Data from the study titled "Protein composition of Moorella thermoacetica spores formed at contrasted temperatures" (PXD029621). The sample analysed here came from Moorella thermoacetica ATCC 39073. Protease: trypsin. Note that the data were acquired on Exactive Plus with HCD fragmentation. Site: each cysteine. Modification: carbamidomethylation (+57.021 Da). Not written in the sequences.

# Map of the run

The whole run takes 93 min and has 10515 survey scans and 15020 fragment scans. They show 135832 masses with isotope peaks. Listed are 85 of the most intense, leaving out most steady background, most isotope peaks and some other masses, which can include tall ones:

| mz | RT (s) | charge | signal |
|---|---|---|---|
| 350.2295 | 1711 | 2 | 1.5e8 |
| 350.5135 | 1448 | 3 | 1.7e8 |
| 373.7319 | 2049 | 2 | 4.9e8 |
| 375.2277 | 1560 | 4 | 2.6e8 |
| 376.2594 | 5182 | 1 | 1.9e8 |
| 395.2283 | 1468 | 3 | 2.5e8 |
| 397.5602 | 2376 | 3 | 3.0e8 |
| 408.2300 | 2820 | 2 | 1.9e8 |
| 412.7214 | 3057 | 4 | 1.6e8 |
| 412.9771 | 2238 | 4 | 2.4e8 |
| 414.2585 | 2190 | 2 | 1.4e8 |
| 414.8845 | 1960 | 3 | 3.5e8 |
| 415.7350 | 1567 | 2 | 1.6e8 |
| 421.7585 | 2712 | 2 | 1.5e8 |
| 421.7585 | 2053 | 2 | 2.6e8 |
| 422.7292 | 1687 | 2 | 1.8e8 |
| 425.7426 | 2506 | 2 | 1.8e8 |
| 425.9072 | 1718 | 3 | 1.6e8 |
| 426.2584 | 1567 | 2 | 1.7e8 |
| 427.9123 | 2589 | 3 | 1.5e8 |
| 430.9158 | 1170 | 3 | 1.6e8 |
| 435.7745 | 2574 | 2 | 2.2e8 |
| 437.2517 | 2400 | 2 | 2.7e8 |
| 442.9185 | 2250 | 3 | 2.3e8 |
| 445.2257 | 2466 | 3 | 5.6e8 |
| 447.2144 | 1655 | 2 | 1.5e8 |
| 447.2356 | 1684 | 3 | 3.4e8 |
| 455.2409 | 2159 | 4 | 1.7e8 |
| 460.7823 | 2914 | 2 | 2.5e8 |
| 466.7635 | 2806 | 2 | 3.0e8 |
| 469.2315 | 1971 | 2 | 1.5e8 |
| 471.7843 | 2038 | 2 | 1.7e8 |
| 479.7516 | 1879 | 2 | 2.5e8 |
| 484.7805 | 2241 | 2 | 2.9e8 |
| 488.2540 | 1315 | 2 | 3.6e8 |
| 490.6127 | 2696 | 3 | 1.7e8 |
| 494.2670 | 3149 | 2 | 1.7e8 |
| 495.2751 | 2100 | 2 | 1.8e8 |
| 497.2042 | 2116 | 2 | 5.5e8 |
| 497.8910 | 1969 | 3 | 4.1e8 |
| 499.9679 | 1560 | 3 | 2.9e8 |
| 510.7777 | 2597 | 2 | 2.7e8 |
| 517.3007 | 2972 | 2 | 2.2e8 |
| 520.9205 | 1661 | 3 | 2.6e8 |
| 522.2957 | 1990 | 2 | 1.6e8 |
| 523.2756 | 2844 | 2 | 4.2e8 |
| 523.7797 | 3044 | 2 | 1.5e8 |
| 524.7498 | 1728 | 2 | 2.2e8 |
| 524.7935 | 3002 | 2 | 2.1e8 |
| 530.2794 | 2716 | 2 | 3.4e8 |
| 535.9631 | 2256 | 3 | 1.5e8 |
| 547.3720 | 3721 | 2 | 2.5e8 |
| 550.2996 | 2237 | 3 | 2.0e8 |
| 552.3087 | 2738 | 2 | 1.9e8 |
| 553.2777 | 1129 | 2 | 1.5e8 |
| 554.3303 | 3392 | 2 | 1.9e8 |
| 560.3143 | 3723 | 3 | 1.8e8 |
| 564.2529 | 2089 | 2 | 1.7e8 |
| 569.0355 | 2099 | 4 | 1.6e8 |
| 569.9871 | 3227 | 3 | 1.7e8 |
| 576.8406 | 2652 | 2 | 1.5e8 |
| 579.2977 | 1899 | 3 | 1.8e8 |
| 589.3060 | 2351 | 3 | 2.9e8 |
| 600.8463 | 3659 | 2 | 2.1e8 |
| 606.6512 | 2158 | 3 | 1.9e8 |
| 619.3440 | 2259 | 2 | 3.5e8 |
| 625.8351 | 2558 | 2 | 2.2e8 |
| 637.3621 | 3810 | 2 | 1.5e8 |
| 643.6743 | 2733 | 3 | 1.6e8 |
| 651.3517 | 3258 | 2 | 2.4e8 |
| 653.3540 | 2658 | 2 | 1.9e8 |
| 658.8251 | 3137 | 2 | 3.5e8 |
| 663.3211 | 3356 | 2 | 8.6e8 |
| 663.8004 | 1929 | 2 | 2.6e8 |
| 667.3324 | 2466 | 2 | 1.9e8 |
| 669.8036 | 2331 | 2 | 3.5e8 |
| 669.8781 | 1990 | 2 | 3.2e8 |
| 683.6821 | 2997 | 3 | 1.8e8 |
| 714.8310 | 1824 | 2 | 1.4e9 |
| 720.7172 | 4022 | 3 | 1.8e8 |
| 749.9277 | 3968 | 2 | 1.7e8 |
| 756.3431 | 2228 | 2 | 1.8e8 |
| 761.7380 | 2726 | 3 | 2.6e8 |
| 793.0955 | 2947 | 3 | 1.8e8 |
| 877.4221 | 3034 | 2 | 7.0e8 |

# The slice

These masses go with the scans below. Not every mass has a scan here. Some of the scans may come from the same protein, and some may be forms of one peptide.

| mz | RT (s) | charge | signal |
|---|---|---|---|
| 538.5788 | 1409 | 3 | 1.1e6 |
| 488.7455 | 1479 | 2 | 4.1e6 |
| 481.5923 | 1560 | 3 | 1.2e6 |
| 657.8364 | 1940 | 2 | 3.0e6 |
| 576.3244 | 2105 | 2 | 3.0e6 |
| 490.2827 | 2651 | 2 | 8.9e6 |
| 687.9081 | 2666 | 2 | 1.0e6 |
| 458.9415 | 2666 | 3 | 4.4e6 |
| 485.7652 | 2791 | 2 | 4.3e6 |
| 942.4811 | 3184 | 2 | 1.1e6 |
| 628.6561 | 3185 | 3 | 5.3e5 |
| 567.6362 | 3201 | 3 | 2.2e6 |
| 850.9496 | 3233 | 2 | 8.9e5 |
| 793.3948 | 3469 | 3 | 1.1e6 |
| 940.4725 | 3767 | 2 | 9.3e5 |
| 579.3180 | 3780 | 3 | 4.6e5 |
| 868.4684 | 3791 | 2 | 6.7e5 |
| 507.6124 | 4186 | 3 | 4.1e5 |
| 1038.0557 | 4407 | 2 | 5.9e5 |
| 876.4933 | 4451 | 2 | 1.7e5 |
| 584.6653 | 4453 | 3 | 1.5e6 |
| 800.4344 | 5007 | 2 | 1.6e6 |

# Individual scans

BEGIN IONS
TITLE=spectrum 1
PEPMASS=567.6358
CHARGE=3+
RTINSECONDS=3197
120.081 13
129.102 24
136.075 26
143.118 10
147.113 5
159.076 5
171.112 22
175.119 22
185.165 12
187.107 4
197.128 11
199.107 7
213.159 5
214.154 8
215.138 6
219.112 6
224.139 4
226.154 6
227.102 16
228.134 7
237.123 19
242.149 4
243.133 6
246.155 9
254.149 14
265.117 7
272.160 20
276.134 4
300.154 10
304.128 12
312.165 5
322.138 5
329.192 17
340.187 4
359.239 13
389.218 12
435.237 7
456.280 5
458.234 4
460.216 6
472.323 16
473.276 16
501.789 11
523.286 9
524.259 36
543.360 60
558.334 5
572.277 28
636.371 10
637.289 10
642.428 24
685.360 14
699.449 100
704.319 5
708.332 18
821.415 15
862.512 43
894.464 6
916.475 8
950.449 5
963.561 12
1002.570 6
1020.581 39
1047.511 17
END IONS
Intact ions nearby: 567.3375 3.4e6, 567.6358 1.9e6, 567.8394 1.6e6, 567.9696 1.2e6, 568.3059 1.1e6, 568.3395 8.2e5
Candidates, best first:
#1 QLLEGLPELASDCKK, 99%
Source protein: HepT-like domain-containing protein (Moth_2318, Q2RG34)
Fragment annotation:
y1-H2O: 129.102
y1: 147.113
a2: 214.154
b2-H2O: 224.139
b2: 242.149
y3: 435.237
b5-H2O: 523.286
y9++: 524.259
b6-H2O: 636.371
y5: 637.289
y6: 708.332
y7: 821.415
y8: 950.449
y9: 1047.511

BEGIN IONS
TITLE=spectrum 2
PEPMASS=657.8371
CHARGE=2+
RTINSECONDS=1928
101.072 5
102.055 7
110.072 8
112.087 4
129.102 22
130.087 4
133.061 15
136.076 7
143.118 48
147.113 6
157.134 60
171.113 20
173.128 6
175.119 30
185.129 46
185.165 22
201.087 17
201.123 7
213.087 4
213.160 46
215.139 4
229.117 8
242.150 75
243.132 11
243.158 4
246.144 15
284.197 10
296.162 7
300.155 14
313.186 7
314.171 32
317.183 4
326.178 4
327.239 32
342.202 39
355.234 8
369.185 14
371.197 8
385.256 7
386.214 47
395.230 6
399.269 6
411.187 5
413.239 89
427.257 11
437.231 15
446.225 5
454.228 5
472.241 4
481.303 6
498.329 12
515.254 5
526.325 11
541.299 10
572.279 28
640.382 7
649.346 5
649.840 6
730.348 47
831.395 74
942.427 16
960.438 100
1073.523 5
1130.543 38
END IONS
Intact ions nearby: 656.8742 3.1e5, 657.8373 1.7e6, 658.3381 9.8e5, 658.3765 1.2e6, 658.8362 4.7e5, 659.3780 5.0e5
Candidates, best first:
#1 ALGIETASGEPNR, 99%
Source protein: Large ribosomal subunit protein uL11 (rplK, Q2RFN5)
Fragment annotation:
immonium E: 102.055
immonium R-NH3: 112.087
int. LG-CO: 143.118
a2: 157.134
int. LG: 171.113
y1: 175.119
b2: 185.129
int. IE-CO: 215.139
b3: 242.150
int. IE: 243.132
int. LGI: 284.197
int. GIE: 300.155
a4: 327.239
b4: 355.234
y3-NH3: 369.185
y3: 386.214
int. LGIE: 413.239
y4: 515.254
y5: 572.279
y7: 730.348
y8: 831.395
y9-H2O: 942.427
y9: 960.438
y10: 1073.523
y11: 1130.543

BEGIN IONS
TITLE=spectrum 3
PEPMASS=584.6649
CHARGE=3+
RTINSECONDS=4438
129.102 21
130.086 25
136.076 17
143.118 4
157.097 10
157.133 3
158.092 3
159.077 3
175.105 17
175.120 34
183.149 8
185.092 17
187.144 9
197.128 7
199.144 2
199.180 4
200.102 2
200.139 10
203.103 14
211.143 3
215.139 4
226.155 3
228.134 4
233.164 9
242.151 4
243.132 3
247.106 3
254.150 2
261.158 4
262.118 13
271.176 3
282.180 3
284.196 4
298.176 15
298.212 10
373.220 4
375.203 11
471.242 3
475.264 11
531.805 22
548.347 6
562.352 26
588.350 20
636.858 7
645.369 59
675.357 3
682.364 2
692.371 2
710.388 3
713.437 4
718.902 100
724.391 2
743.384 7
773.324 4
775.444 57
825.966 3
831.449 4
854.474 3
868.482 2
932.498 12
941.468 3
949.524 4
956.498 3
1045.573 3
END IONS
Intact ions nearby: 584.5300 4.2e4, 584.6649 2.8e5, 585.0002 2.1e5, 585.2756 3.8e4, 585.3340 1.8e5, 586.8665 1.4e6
Candidates, best first:
#1 TTIFNLLTGVYRPTR, 99%
Source protein: Amino acid/amide ABC transporter ATP-binding protein 1, HAAT family (Moth_2499, Q2RFK8)
Fragment annotation:
int. GV-CO: 129.102
immonium Y: 136.076
int. GV: 157.097
y1-NH3: 158.092
int. TG: 159.077
a2: 175.105
y1: 175.120
b2-H2O: 185.092
int. TI-CO: 187.144
int. TI-H2O: 197.128
int. NL-CO: 200.139
b2: 203.103
int. TI: 215.139
int. NL: 228.134
int. IF-CO: 233.164
int. IF: 261.158
int. FN: 262.118
b3-H2O: 298.176
y3: 373.220
int. IFN: 375.203
y8++: 475.264
y9++: 531.805
y10++: 588.350
y11-NH3++: 636.858
y11++: 645.369
y5-NH3: 675.357
y12-NH3++: 710.388
y12++: 718.902
y13++: 775.444
y14++: 825.966
y7-NH3: 831.449
y8-NH3: 932.498
y8: 949.524
y9-NH3: 1045.573

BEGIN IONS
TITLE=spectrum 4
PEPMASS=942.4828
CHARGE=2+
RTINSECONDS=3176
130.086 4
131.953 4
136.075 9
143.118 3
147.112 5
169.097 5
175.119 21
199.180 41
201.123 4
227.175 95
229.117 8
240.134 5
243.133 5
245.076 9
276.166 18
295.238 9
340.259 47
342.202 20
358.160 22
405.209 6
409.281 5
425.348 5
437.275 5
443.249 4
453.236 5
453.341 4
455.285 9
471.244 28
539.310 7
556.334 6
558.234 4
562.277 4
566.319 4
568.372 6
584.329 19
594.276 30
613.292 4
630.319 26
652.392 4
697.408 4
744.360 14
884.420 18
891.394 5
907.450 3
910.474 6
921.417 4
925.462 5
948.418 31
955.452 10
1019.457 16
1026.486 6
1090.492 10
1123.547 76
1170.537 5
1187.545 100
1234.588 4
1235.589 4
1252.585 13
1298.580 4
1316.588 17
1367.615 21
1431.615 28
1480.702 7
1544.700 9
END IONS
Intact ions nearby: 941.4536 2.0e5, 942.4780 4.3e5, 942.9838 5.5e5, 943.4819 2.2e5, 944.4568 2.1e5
Candidates, best first:
#1 LLLLDEPAAGM[Oxidation]NPQETR, 99%
Source protein: Amino acid/amide ABC transporter ATP-binding protein 1, HAAT family (Moth_2499, Q2RFK8)
Fragment annotation:
int. PA: 169.097
y1: 175.119
a2: 199.180
int. LD-CO: 201.123
b2: 227.175
int. LD: 229.117
int. PAA: 240.134
int. DE: 245.076
y2: 276.166
b3: 340.259
int. LLD: 342.202
int. LDE: 358.160
y3: 405.209
a4: 425.348
b4: 453.341
int. LLLD: 455.285
int. LLDE: 471.244
int. PAAGM[Oxidation]N: 558.234
y11-CH4SO++: 562.277
b5: 568.372
y11++: 594.276
y5-NH3: 613.292
y5: 630.319
b6: 697.408
y6: 744.360
y8-CH4SO: 884.420
y7: 891.394
precursor-CH4SO++: 910.474
y8: 948.418
y9-CH4SO: 955.452
y9: 1019.457
y10: 1090.492
y11-CH4SO: 1123.547
y11: 1187.545
y12-CH4SO: 1252.585
y12-H2O: 1298.580
y12: 1316.588
y13-CH4SO: 1367.615
y13: 1431.615
y14-CH4SO: 1480.702
y14: 1544.700

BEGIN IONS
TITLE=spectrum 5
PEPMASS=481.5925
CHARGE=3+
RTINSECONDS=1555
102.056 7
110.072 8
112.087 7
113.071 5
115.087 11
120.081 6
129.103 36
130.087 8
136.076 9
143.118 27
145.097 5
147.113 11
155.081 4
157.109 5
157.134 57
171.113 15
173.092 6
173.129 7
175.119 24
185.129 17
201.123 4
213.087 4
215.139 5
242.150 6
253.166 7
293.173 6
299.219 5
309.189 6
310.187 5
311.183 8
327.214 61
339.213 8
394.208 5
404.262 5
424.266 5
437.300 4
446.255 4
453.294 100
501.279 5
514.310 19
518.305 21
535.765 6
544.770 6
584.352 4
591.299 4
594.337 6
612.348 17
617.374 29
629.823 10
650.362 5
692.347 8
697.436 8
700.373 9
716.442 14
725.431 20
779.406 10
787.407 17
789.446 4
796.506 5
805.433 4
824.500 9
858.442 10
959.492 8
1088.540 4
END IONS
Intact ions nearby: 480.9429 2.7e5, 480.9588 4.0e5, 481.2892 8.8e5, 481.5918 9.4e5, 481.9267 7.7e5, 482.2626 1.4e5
Relative to scan 2, the neutral mass is about 128.10 Da heavier. The peaks in common include scan 2's b2 and b3. Shifted by that mass: that scan's y3 to 514.310 (y4 here), y5 to 700.373 (y6 here), y7 to 858.442 (y8 here), y8 to 959.492 (y9 here), y9 to 1088.540 (y10 here).
Candidates, best first:
#1 ALGIETASGEPNRK, 99%
Source protein: Large ribosomal subunit protein uL11 (rplK, Q2RFN5)
Fragment annotation:
immonium E: 102.056
immonium R-NH3: 112.087
y1-H2O: 129.103
y1-NH3: 130.087
y1: 147.113
a2: 157.134
b2: 185.129
b3: 242.150
y7++: 394.208
y4: 514.310
y10-H2O++: 535.765
y10++: 544.770
y12++: 629.823
y6: 700.373
y7: 787.407
y8: 858.442
y9: 959.492
y10: 1088.540

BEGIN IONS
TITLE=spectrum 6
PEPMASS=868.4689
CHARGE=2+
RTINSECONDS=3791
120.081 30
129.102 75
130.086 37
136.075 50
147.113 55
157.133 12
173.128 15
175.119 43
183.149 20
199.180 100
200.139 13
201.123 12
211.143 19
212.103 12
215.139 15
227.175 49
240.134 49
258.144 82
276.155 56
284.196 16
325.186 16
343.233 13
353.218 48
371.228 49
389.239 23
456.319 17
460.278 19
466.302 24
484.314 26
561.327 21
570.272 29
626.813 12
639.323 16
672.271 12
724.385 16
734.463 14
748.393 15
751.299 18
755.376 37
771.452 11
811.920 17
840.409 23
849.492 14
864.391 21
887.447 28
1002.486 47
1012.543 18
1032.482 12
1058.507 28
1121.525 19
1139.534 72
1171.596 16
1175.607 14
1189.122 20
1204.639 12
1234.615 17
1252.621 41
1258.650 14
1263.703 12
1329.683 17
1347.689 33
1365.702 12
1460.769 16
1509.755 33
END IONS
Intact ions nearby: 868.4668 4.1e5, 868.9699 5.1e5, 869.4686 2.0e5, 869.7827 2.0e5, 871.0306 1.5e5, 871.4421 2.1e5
Candidates, best first:
#1 IIGSILHDYYTAIEK, 99%
Source protein: HepT-like domain-containing protein (Moth_2318, Q2RG34)
Fragment annotation:
y1-H2O: 129.102
y1-NH3: 130.086
immonium Y: 136.075
y1: 147.113
int. SI-CO: 173.128
a2: 199.180
int. SI: 201.123
b2: 227.175
y2-H2O: 258.144
y2: 276.155
b3: 284.196
a4: 343.233
b4-H2O: 353.218
b4: 371.228
y3: 389.239
a5: 456.319
y4: 460.278
b5-H2O: 466.302
b5: 484.314
y5: 561.327
y9++: 570.272
y10++: 626.813
y6: 724.385
y13++: 755.376
y14++: 811.920
y7: 887.447
y8: 1002.486
b9: 1012.543
y9-H2O: 1121.525
y9: 1139.534
b10: 1175.607
y10-H2O: 1234.615
y10: 1252.621
b11-H2O: 1258.650
b12-H2O: 1329.683
b12: 1347.689
y11: 1365.702
b13: 1460.769
y13: 1509.755

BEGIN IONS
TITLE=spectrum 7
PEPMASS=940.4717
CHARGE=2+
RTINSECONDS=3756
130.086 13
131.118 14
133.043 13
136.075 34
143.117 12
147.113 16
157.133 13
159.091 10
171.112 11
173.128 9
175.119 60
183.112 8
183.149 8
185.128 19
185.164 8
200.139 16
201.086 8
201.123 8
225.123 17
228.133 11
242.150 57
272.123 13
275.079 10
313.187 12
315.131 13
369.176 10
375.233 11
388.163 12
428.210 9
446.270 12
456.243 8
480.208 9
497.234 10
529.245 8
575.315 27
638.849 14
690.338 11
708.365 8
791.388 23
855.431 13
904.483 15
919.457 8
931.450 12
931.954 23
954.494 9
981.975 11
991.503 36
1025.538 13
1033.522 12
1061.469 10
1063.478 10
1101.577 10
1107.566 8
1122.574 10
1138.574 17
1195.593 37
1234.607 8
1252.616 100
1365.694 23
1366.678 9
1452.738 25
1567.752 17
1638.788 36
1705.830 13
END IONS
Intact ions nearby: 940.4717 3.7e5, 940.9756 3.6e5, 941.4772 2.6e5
Candidates, best first:
#1 IQADSLGGFSLTDEASLR, 99%
Source protein: HepT-like domain-containing protein (Moth_2318, Q2RG34)
Fragment annotation:
int. LG-CO: 143.117
int. LG: 171.112
int. SL-CO: 173.128
y1: 175.119
int. SL-H2O: 183.112
int. EA: 201.086
int. SL: 201.123
b2-NH3: 225.123
int. LGG: 228.133
b2: 242.150
b3: 313.187
int. QAD: 315.131
y3: 375.233
b4: 428.210
y4: 446.270
b5-H2O: 497.234
y5: 575.315
y6: 690.338
y7: 791.388
y8: 904.483
precursor-NH3++: 931.954
y9: 991.503
y10: 1138.574
y11: 1195.593
y12-H2O: 1234.607
y12: 1252.616
y13: 1365.694
y14: 1452.738
y15: 1567.752
y16: 1638.788
b17: 1705.830

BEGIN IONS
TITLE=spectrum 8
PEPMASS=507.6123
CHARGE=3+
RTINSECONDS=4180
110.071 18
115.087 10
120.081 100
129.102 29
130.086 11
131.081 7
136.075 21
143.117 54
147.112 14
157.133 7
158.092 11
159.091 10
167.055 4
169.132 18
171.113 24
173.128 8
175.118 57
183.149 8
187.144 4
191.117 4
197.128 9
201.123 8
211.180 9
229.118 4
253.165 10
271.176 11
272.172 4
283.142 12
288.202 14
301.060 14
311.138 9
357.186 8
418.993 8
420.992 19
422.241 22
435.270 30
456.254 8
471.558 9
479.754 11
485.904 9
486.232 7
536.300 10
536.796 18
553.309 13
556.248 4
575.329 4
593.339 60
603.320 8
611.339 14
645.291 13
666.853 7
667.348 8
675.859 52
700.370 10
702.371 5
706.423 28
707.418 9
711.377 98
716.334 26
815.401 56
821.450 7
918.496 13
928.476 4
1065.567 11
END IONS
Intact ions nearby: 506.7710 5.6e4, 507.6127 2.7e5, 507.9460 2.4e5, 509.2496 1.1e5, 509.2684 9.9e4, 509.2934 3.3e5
Candidates, best first:
#1 VAERFPDLSAFLR, 99%
Source protein: DNA 3'-5' helicase (Moth_0254, Q2RLV0)
Fragment annotation:
immonium F: 120.081
a2: 143.117
y1-NH3: 158.092
b2: 171.113
int. LS-CO: 173.128
y1: 175.118
int. LS: 201.123
int. DL: 229.118
y2-NH3: 271.176
y2: 288.202
int. AER: 357.186
y3: 435.270
b4: 456.254
y5-H2O: 575.329
y5: 593.339
b5: 603.320
y10++: 611.339
y11-H2O++: 666.853
y11-NH3++: 667.348
y11++: 675.859
b6: 700.370
y12-H2O++: 702.371
y6: 706.423
y12++: 711.377
b7: 815.401
y7: 821.450
y8: 918.496
b8: 928.476
y9: 1065.567

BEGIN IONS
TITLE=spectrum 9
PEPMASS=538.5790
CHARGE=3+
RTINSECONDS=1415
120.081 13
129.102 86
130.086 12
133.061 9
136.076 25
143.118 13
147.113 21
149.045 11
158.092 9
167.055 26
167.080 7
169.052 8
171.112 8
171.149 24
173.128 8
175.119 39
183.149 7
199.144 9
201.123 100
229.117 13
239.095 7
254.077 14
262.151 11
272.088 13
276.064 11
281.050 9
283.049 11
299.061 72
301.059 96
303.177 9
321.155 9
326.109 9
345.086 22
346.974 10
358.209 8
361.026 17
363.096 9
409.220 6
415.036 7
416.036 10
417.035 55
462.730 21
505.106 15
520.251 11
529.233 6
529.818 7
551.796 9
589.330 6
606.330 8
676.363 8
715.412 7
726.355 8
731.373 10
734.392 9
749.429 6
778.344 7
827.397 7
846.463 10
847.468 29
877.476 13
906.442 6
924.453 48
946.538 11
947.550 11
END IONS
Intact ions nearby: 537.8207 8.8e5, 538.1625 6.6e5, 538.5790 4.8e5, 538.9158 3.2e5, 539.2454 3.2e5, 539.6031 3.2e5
Candidates, best first:
#1 DIDCSVPTGEQQHK, 90%
Source protein: HepT-like domain-containing protein (Moth_2318, Q2RG34)
Fragment annotation:
y1-H2O: 129.102
y1-NH3: 130.086
y1: 147.113
a2: 201.123
b2: 229.117
int. DCS-H2O: 345.086
int. DCS: 363.096
y8++: 462.730
y6: 726.355
y7: 827.397
y8-H2O: 906.442
y8: 924.453

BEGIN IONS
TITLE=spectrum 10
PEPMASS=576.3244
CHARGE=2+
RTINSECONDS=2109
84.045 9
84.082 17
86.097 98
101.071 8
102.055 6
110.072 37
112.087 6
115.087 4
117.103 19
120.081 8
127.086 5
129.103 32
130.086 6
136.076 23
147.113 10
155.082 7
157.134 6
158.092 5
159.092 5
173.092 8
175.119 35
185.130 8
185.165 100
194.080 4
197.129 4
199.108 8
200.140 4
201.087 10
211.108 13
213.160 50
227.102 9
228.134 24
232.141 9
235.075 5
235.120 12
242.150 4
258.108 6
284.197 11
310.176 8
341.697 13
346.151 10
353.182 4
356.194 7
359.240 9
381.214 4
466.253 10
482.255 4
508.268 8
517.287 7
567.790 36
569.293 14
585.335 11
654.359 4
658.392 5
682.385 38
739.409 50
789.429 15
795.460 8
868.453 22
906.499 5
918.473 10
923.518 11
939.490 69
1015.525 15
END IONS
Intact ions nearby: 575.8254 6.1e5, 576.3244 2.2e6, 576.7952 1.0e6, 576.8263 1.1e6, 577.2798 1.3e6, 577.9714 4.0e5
Candidates, best first:
#1 VIAEGPPEAIR, 99%
Source protein: Amino acid/amide ABC transporter ATP-binding protein 1, HAAT family (Moth_2499, Q2RFK8)
Fragment annotation:
immonium E-H2O: 84.045
immonium L/I: 86.097
immonium E: 102.055
immonium R-NH3: 112.087
int. GP-CO: 127.086
int. GP: 155.082
int. IA-CO: 157.134
y1-NH3: 158.092
int. AE-CO: 173.092
y1: 175.119
int. IA: 185.130
a2: 185.165
int. PE-CO: 199.108
int. AE: 201.087
b2: 213.160
int. PE: 227.102
int. AEG: 258.108
b3: 284.197
y6++: 341.697
y3: 359.240
y5: 585.335
y6: 682.385
y7: 739.409
y8: 868.453
y9: 939.490

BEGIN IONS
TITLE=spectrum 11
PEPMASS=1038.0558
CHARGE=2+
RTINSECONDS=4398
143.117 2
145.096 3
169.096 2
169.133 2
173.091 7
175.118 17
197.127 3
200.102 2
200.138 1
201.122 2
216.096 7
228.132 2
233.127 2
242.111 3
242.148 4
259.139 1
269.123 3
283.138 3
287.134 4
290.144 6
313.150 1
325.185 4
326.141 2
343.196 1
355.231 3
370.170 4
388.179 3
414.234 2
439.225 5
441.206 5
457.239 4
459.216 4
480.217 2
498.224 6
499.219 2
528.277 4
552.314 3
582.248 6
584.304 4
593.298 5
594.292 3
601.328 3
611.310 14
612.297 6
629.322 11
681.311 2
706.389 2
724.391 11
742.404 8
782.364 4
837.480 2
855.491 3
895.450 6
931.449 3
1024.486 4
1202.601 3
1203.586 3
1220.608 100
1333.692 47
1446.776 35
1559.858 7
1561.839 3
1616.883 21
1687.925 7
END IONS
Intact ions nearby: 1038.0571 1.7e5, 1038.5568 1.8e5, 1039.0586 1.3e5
Candidates, best first:
#1 TASQAGLIIPVEITVYEDR, 99%
Source protein: Large ribosomal subunit protein uL11 (rplK, Q2RFN5)
Fragment annotation:
a2: 145.096
int. PV-CO: 169.133
b2: 173.091
y1: 175.118
int. PV: 197.127
int. QA: 200.102
int. TV: 201.122
int. SQ: 216.096
b3-H2O: 242.111
int. AGL: 242.148
int. ASQ-H2O: 269.123
int. ASQ: 287.134
y2: 290.144
int. AGLI: 355.231
b4-H2O: 370.170
b4: 388.179
b5-H2O: 441.206
b5: 459.216
b6-H2O: 498.224
y4: 582.248
a7: 601.328
b7-H2O: 611.310
b7-NH3: 612.297
b7: 629.322
y5: 681.311
b8-H2O: 724.391
b8: 742.404
y6: 782.364
b9-H2O: 837.480
b9: 855.491
y7: 895.450
y8: 1024.486
y10-H2O: 1202.601
y10-NH3: 1203.586
y10: 1220.608
y11: 1333.692
y12: 1446.776
y13: 1559.858
y14: 1616.883
y15: 1687.925

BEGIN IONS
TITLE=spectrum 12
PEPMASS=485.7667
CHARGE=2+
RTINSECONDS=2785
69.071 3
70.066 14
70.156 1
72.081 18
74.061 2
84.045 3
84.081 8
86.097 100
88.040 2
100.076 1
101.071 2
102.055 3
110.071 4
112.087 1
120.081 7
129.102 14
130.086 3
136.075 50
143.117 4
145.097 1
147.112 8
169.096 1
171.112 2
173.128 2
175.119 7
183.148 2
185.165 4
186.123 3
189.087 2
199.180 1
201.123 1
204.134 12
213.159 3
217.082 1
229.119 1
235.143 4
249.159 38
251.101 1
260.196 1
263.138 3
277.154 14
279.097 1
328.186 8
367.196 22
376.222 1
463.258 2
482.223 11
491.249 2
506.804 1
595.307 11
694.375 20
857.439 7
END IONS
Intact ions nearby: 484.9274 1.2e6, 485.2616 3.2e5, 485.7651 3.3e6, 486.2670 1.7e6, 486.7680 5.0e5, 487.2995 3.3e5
Candidates, best first:
#1 IYVLDYGK, 99%
Source protein: Amino acid/amide ABC transporter ATP-binding protein 1, HAAT family (Moth_2499, Q2RFK8)
Fragment annotation:
immonium V: 72.081
immonium K-NH3: 84.081
immonium L/I: 86.097
immonium D: 88.040
y1-H2O: 129.102
y1-NH3: 130.086
immonium Y: 136.075
y1: 147.112
int. VL-CO: 185.165
y2-H2O: 186.123
int. LD-CO: 201.123
y2: 204.134
int. VL: 213.159
int. LD: 229.119
int. YV-CO: 235.143
a2: 249.159
int. DY-CO: 251.101
int. YV: 263.138
b2: 277.154
int. DY: 279.097
int. VLD: 328.186
y3: 367.196
b3: 376.222
y4: 482.223
int. YVLD: 491.249
y5: 595.307
y6: 694.375
y7: 857.439

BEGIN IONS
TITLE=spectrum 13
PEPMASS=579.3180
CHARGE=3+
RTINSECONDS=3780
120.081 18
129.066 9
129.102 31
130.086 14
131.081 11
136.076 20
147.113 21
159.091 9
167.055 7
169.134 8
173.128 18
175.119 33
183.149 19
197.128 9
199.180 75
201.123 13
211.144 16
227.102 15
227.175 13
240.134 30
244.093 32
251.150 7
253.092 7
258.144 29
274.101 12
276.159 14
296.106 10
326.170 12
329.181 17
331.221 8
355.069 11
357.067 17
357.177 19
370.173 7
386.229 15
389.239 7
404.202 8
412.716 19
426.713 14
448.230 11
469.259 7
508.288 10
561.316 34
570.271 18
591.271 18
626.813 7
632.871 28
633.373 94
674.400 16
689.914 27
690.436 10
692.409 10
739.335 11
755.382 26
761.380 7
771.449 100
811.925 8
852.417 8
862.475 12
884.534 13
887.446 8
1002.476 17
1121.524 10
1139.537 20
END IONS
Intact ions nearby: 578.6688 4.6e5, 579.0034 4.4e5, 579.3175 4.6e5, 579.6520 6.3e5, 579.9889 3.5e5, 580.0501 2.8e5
Same neutral mass as scan 6, in a different charge state and at about the same time. Shared peaks include that scan's y3, y7, y8, y9, y9++, y10++, y13++ and y14++.
Candidates, best first:
#1 IIGSILHDYYTAIEK, 90%
Source protein: HepT-like domain-containing protein (Moth_2318, Q2RG34)
Fragment annotation:
y1-H2O: 129.102
y1-NH3: 130.086
immonium Y: 136.076
y1: 147.113
a2: 199.180
b2: 227.175
y2-H2O: 258.144
y3: 389.239
y9++: 570.271
y10++: 626.813
y13++: 755.382
y14++: 811.925
y7: 887.446
y8: 1002.476
y9-H2O: 1121.524
y9: 1139.537

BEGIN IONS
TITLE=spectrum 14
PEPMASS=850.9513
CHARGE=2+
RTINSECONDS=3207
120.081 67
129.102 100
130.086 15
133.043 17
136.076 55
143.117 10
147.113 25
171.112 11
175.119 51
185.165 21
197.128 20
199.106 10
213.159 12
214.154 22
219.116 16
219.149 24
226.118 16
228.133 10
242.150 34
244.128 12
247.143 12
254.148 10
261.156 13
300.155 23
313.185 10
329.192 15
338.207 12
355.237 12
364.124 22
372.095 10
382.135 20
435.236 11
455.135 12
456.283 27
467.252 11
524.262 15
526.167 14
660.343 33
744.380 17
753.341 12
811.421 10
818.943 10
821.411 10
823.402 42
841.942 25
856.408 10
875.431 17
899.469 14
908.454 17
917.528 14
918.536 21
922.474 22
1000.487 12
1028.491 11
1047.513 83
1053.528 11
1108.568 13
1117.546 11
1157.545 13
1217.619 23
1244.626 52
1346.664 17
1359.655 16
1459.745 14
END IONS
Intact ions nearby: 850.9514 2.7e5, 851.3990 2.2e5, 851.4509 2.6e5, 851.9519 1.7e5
Same neutral mass as scan 1, in a different charge state and at about the same time. Shared peaks include that scan's b2, y1, y3, y7, y9 and y9++.
Candidates, best first:
#1 QLLEGLPELASDCKK, 99%
Source protein: HepT-like domain-containing protein (Moth_2318, Q2RG34)
Fragment annotation:
y1-H2O: 129.102
y1-NH3: 130.086
immonium C(cam): 133.043
y1: 147.113
a2: 214.154
b2: 242.150
int. LEG: 300.155
b3-NH3: 338.207
b3: 355.237
y3: 435.236
b4-NH3: 467.252
y9++: 524.262
y7: 821.411
precursor-H2O++: 841.942
y9: 1047.513
y11: 1217.619
y12: 1346.664
y13: 1459.745

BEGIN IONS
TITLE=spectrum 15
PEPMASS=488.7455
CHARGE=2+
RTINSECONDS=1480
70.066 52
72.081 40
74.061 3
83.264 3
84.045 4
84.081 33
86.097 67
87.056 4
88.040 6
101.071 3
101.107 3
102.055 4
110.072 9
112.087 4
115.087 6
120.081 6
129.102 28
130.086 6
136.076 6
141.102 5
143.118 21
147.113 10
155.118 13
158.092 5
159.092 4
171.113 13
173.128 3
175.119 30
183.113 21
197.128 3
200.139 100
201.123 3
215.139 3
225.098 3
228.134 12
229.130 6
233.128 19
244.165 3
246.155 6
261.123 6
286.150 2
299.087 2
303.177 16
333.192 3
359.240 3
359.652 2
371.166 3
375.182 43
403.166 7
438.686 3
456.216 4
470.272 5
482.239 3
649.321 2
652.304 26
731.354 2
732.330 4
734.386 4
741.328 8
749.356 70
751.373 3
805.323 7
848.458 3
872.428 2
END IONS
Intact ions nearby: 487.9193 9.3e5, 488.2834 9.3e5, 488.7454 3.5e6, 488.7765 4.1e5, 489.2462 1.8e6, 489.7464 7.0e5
Candidates, best first:
#1 NLPYGEQR, 99%
Source protein: Amino acid/amide ABC transporter ATP-binding protein 1, HAAT family (Moth_2499, Q2RFK8)
Fragment annotation:
immonium P: 70.066
immonium E-H2O: 84.045
immonium L/I: 86.097
a1: 87.056
immonium Q: 101.071
immonium E: 102.055
immonium R-NH3: 112.087
immonium Y: 136.076
y1-NH3: 158.092
y1: 175.119
a2: 200.139
b2: 228.134
int. PY-CO: 233.128
int. PY: 261.123
y2-NH3: 286.150
y2: 303.177
y6++: 375.182
y5: 652.304
y6-NH3: 732.330
y6: 749.356

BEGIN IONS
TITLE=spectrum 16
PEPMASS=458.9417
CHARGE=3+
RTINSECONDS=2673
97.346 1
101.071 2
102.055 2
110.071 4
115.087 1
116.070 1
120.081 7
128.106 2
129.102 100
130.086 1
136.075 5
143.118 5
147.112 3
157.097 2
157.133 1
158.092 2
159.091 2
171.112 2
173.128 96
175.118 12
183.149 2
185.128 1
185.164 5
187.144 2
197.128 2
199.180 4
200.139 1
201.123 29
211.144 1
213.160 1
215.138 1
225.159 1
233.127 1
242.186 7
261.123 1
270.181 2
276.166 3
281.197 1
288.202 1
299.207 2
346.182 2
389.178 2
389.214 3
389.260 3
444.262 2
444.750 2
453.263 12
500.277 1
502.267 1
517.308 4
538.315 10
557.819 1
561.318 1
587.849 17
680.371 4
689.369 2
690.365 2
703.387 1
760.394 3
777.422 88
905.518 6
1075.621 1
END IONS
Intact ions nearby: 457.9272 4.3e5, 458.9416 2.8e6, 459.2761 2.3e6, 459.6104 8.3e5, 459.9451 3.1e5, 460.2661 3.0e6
Candidates, best first:
#1 SLVGLKPYQITR, 99%
Source protein: Amino acid/amide ABC transporter ATP-binding protein 1, HAAT family (Moth_2499, Q2RFK8)
Fragment annotation:
immonium Q: 101.071
int. VG-CO: 129.102
immonium Y: 136.075
int. GL-CO: 143.118
int. VG: 157.097
y1-NH3: 158.092
int. GL: 171.112
a2: 173.128
y1: 175.118
int. LV-CO: 185.164
int. IT-CO: 187.144
int. IT-H2O: 197.128
b2: 201.123
int. LV: 213.160
int. IT: 215.138
int. PY-CO: 233.127
int. LK: 242.186
int. PY: 261.123
int. LVG: 270.181
y2: 276.166
int. GLK: 299.207
int. PYQ: 389.178
y6++: 389.214
y7-NH3++: 444.750
y7++: 453.263
y4-NH3: 500.277
int. PYQI: 502.267
y4: 517.308
y9++: 538.315
y10++: 587.849
y5: 680.371
y6-NH3: 760.394
y6: 777.422
y7: 905.518
y9: 1075.621

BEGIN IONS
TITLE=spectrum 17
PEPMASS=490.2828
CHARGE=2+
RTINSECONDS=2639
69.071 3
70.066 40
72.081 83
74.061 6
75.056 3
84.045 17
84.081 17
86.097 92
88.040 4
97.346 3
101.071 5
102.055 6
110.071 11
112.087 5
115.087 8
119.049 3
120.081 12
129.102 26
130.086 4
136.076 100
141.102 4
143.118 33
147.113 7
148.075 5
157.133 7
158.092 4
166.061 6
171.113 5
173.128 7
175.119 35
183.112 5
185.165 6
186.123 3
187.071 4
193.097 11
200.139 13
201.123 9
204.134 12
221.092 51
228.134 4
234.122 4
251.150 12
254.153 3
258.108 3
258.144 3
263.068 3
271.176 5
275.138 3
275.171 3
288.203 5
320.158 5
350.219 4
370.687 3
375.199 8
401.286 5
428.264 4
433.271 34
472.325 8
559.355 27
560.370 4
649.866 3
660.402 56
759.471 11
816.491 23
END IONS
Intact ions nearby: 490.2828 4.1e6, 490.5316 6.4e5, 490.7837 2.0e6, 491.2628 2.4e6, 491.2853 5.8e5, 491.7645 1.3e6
Candidates, best first:
#1 YGVTSAILR, 99%
Source protein: Amino acid/amide ABC transporter ATP-binding protein 1, HAAT family (Moth_2499, Q2RFK8)
Fragment annotation:
immonium V: 72.081
immonium T: 74.061
immonium L/I: 86.097
immonium R-NH3: 112.087
immonium Y: 136.076
y1-NH3: 158.092
int. VT-CO: 173.128
y1: 175.119
int. VT-H2O: 183.112
a2: 193.097
int. VT: 201.123
b2: 221.092
int. GVT: 258.144
y2-NH3: 271.176
y2: 288.203
b3: 320.158
y3: 401.286
y4: 472.325
y5: 559.355
y6: 660.402
y7: 759.471
y8: 816.491

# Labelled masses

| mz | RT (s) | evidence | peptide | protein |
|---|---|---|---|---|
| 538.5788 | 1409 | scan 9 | DIDCSVPTGEQQHK | HepT-like domain-containing protein (Q2RG34) |
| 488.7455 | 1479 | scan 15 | NLPYGEQR | Amino acid/amide ABC transporter ATP-binding protein 1, HAAT family (Q2RFK8) |
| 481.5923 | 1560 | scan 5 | ALGIETASGEPNRK | rplK |
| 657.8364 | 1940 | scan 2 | ALGIETASGEPNR | rplK |
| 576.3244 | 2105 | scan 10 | VIAEGPPEAIR | Amino acid/amide ABC transporter ATP-binding protein 1, HAAT family (Q2RFK8) |
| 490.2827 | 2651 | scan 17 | YGVTSAILR | Amino acid/amide ABC transporter ATP-binding protein 1, HAAT family (Q2RFK8) |
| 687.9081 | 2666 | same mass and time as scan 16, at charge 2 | SLVGLKPYQITR | Amino acid/amide ABC transporter ATP-binding protein 1, HAAT family (Q2RFK8) |
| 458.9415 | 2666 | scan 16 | SLVGLKPYQITR | Amino acid/amide ABC transporter ATP-binding protein 1, HAAT family (Q2RFK8) |
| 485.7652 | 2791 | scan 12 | IYVLDYGK | Amino acid/amide ABC transporter ATP-binding protein 1, HAAT family (Q2RFK8) |
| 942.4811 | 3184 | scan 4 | LLLLDEPAAGM[Oxidation]NPQETR | Amino acid/amide ABC transporter ATP-binding protein 1, HAAT family (Q2RFK8) |
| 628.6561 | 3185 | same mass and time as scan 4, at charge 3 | LLLLDEPAAGM[Oxidation]NPQETR | Amino acid/amide ABC transporter ATP-binding protein 1, HAAT family (Q2RFK8) |
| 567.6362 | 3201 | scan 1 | QLLEGLPELASDCKK | HepT-like domain-containing protein (Q2RG34) |
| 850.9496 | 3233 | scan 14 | QLLEGLPELASDCKK | HepT-like domain-containing protein (Q2RG34) |
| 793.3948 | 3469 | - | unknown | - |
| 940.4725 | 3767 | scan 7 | IQADSLGGFSLTDEASLR | HepT-like domain-containing protein (Q2RG34) |
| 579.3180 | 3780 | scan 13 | IIGSILHDYYTAIEK | HepT-like domain-containing protein (Q2RG34) |
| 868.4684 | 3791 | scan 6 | IIGSILHDYYTAIEK | HepT-like domain-containing protein (Q2RG34) |
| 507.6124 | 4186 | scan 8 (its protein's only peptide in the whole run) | VAERFPDLSAFLR | DNA 3'-5' helicase (Q2RLV0) (rests on one peptide) |
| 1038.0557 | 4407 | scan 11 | TASQAGLIIPVEITVYEDR | rplK |
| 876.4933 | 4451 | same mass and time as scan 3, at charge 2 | TTIFNLLTGVYRPTR | Amino acid/amide ABC transporter ATP-binding protein 1, HAAT family (Q2RFK8) |
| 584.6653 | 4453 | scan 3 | TTIFNLLTGVYRPTR | Amino acid/amide ABC transporter ATP-binding protein 1, HAAT family (Q2RFK8) |
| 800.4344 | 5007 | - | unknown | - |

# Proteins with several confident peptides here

- Scans 1, 6, 7, 9, 13 and 14: 4 peptides of HepT-like domain-containing protein (Moth_2318, Q2RG34). These scans cover residues 36-68, 76-89 and 140-154 of its 175 residues.
- Scans 2, 5 and 11: 3 peptides of Large ribosomal subunit protein uL11 (rplK, Q2RFN5). These scans cover residues 46-64 and 82-95 of its 141 residues.
- Scans 3, 4, 10, 12, 15, 16 and 17: 7 peptides of Amino acid/amide ABC transporter ATP-binding protein 1, HAAT family (Moth_2499, Q2RFK8). These scans cover residues 43-57, 66-77, 109-117, 151-158, 172-188 and 222-240 of its 264 residues.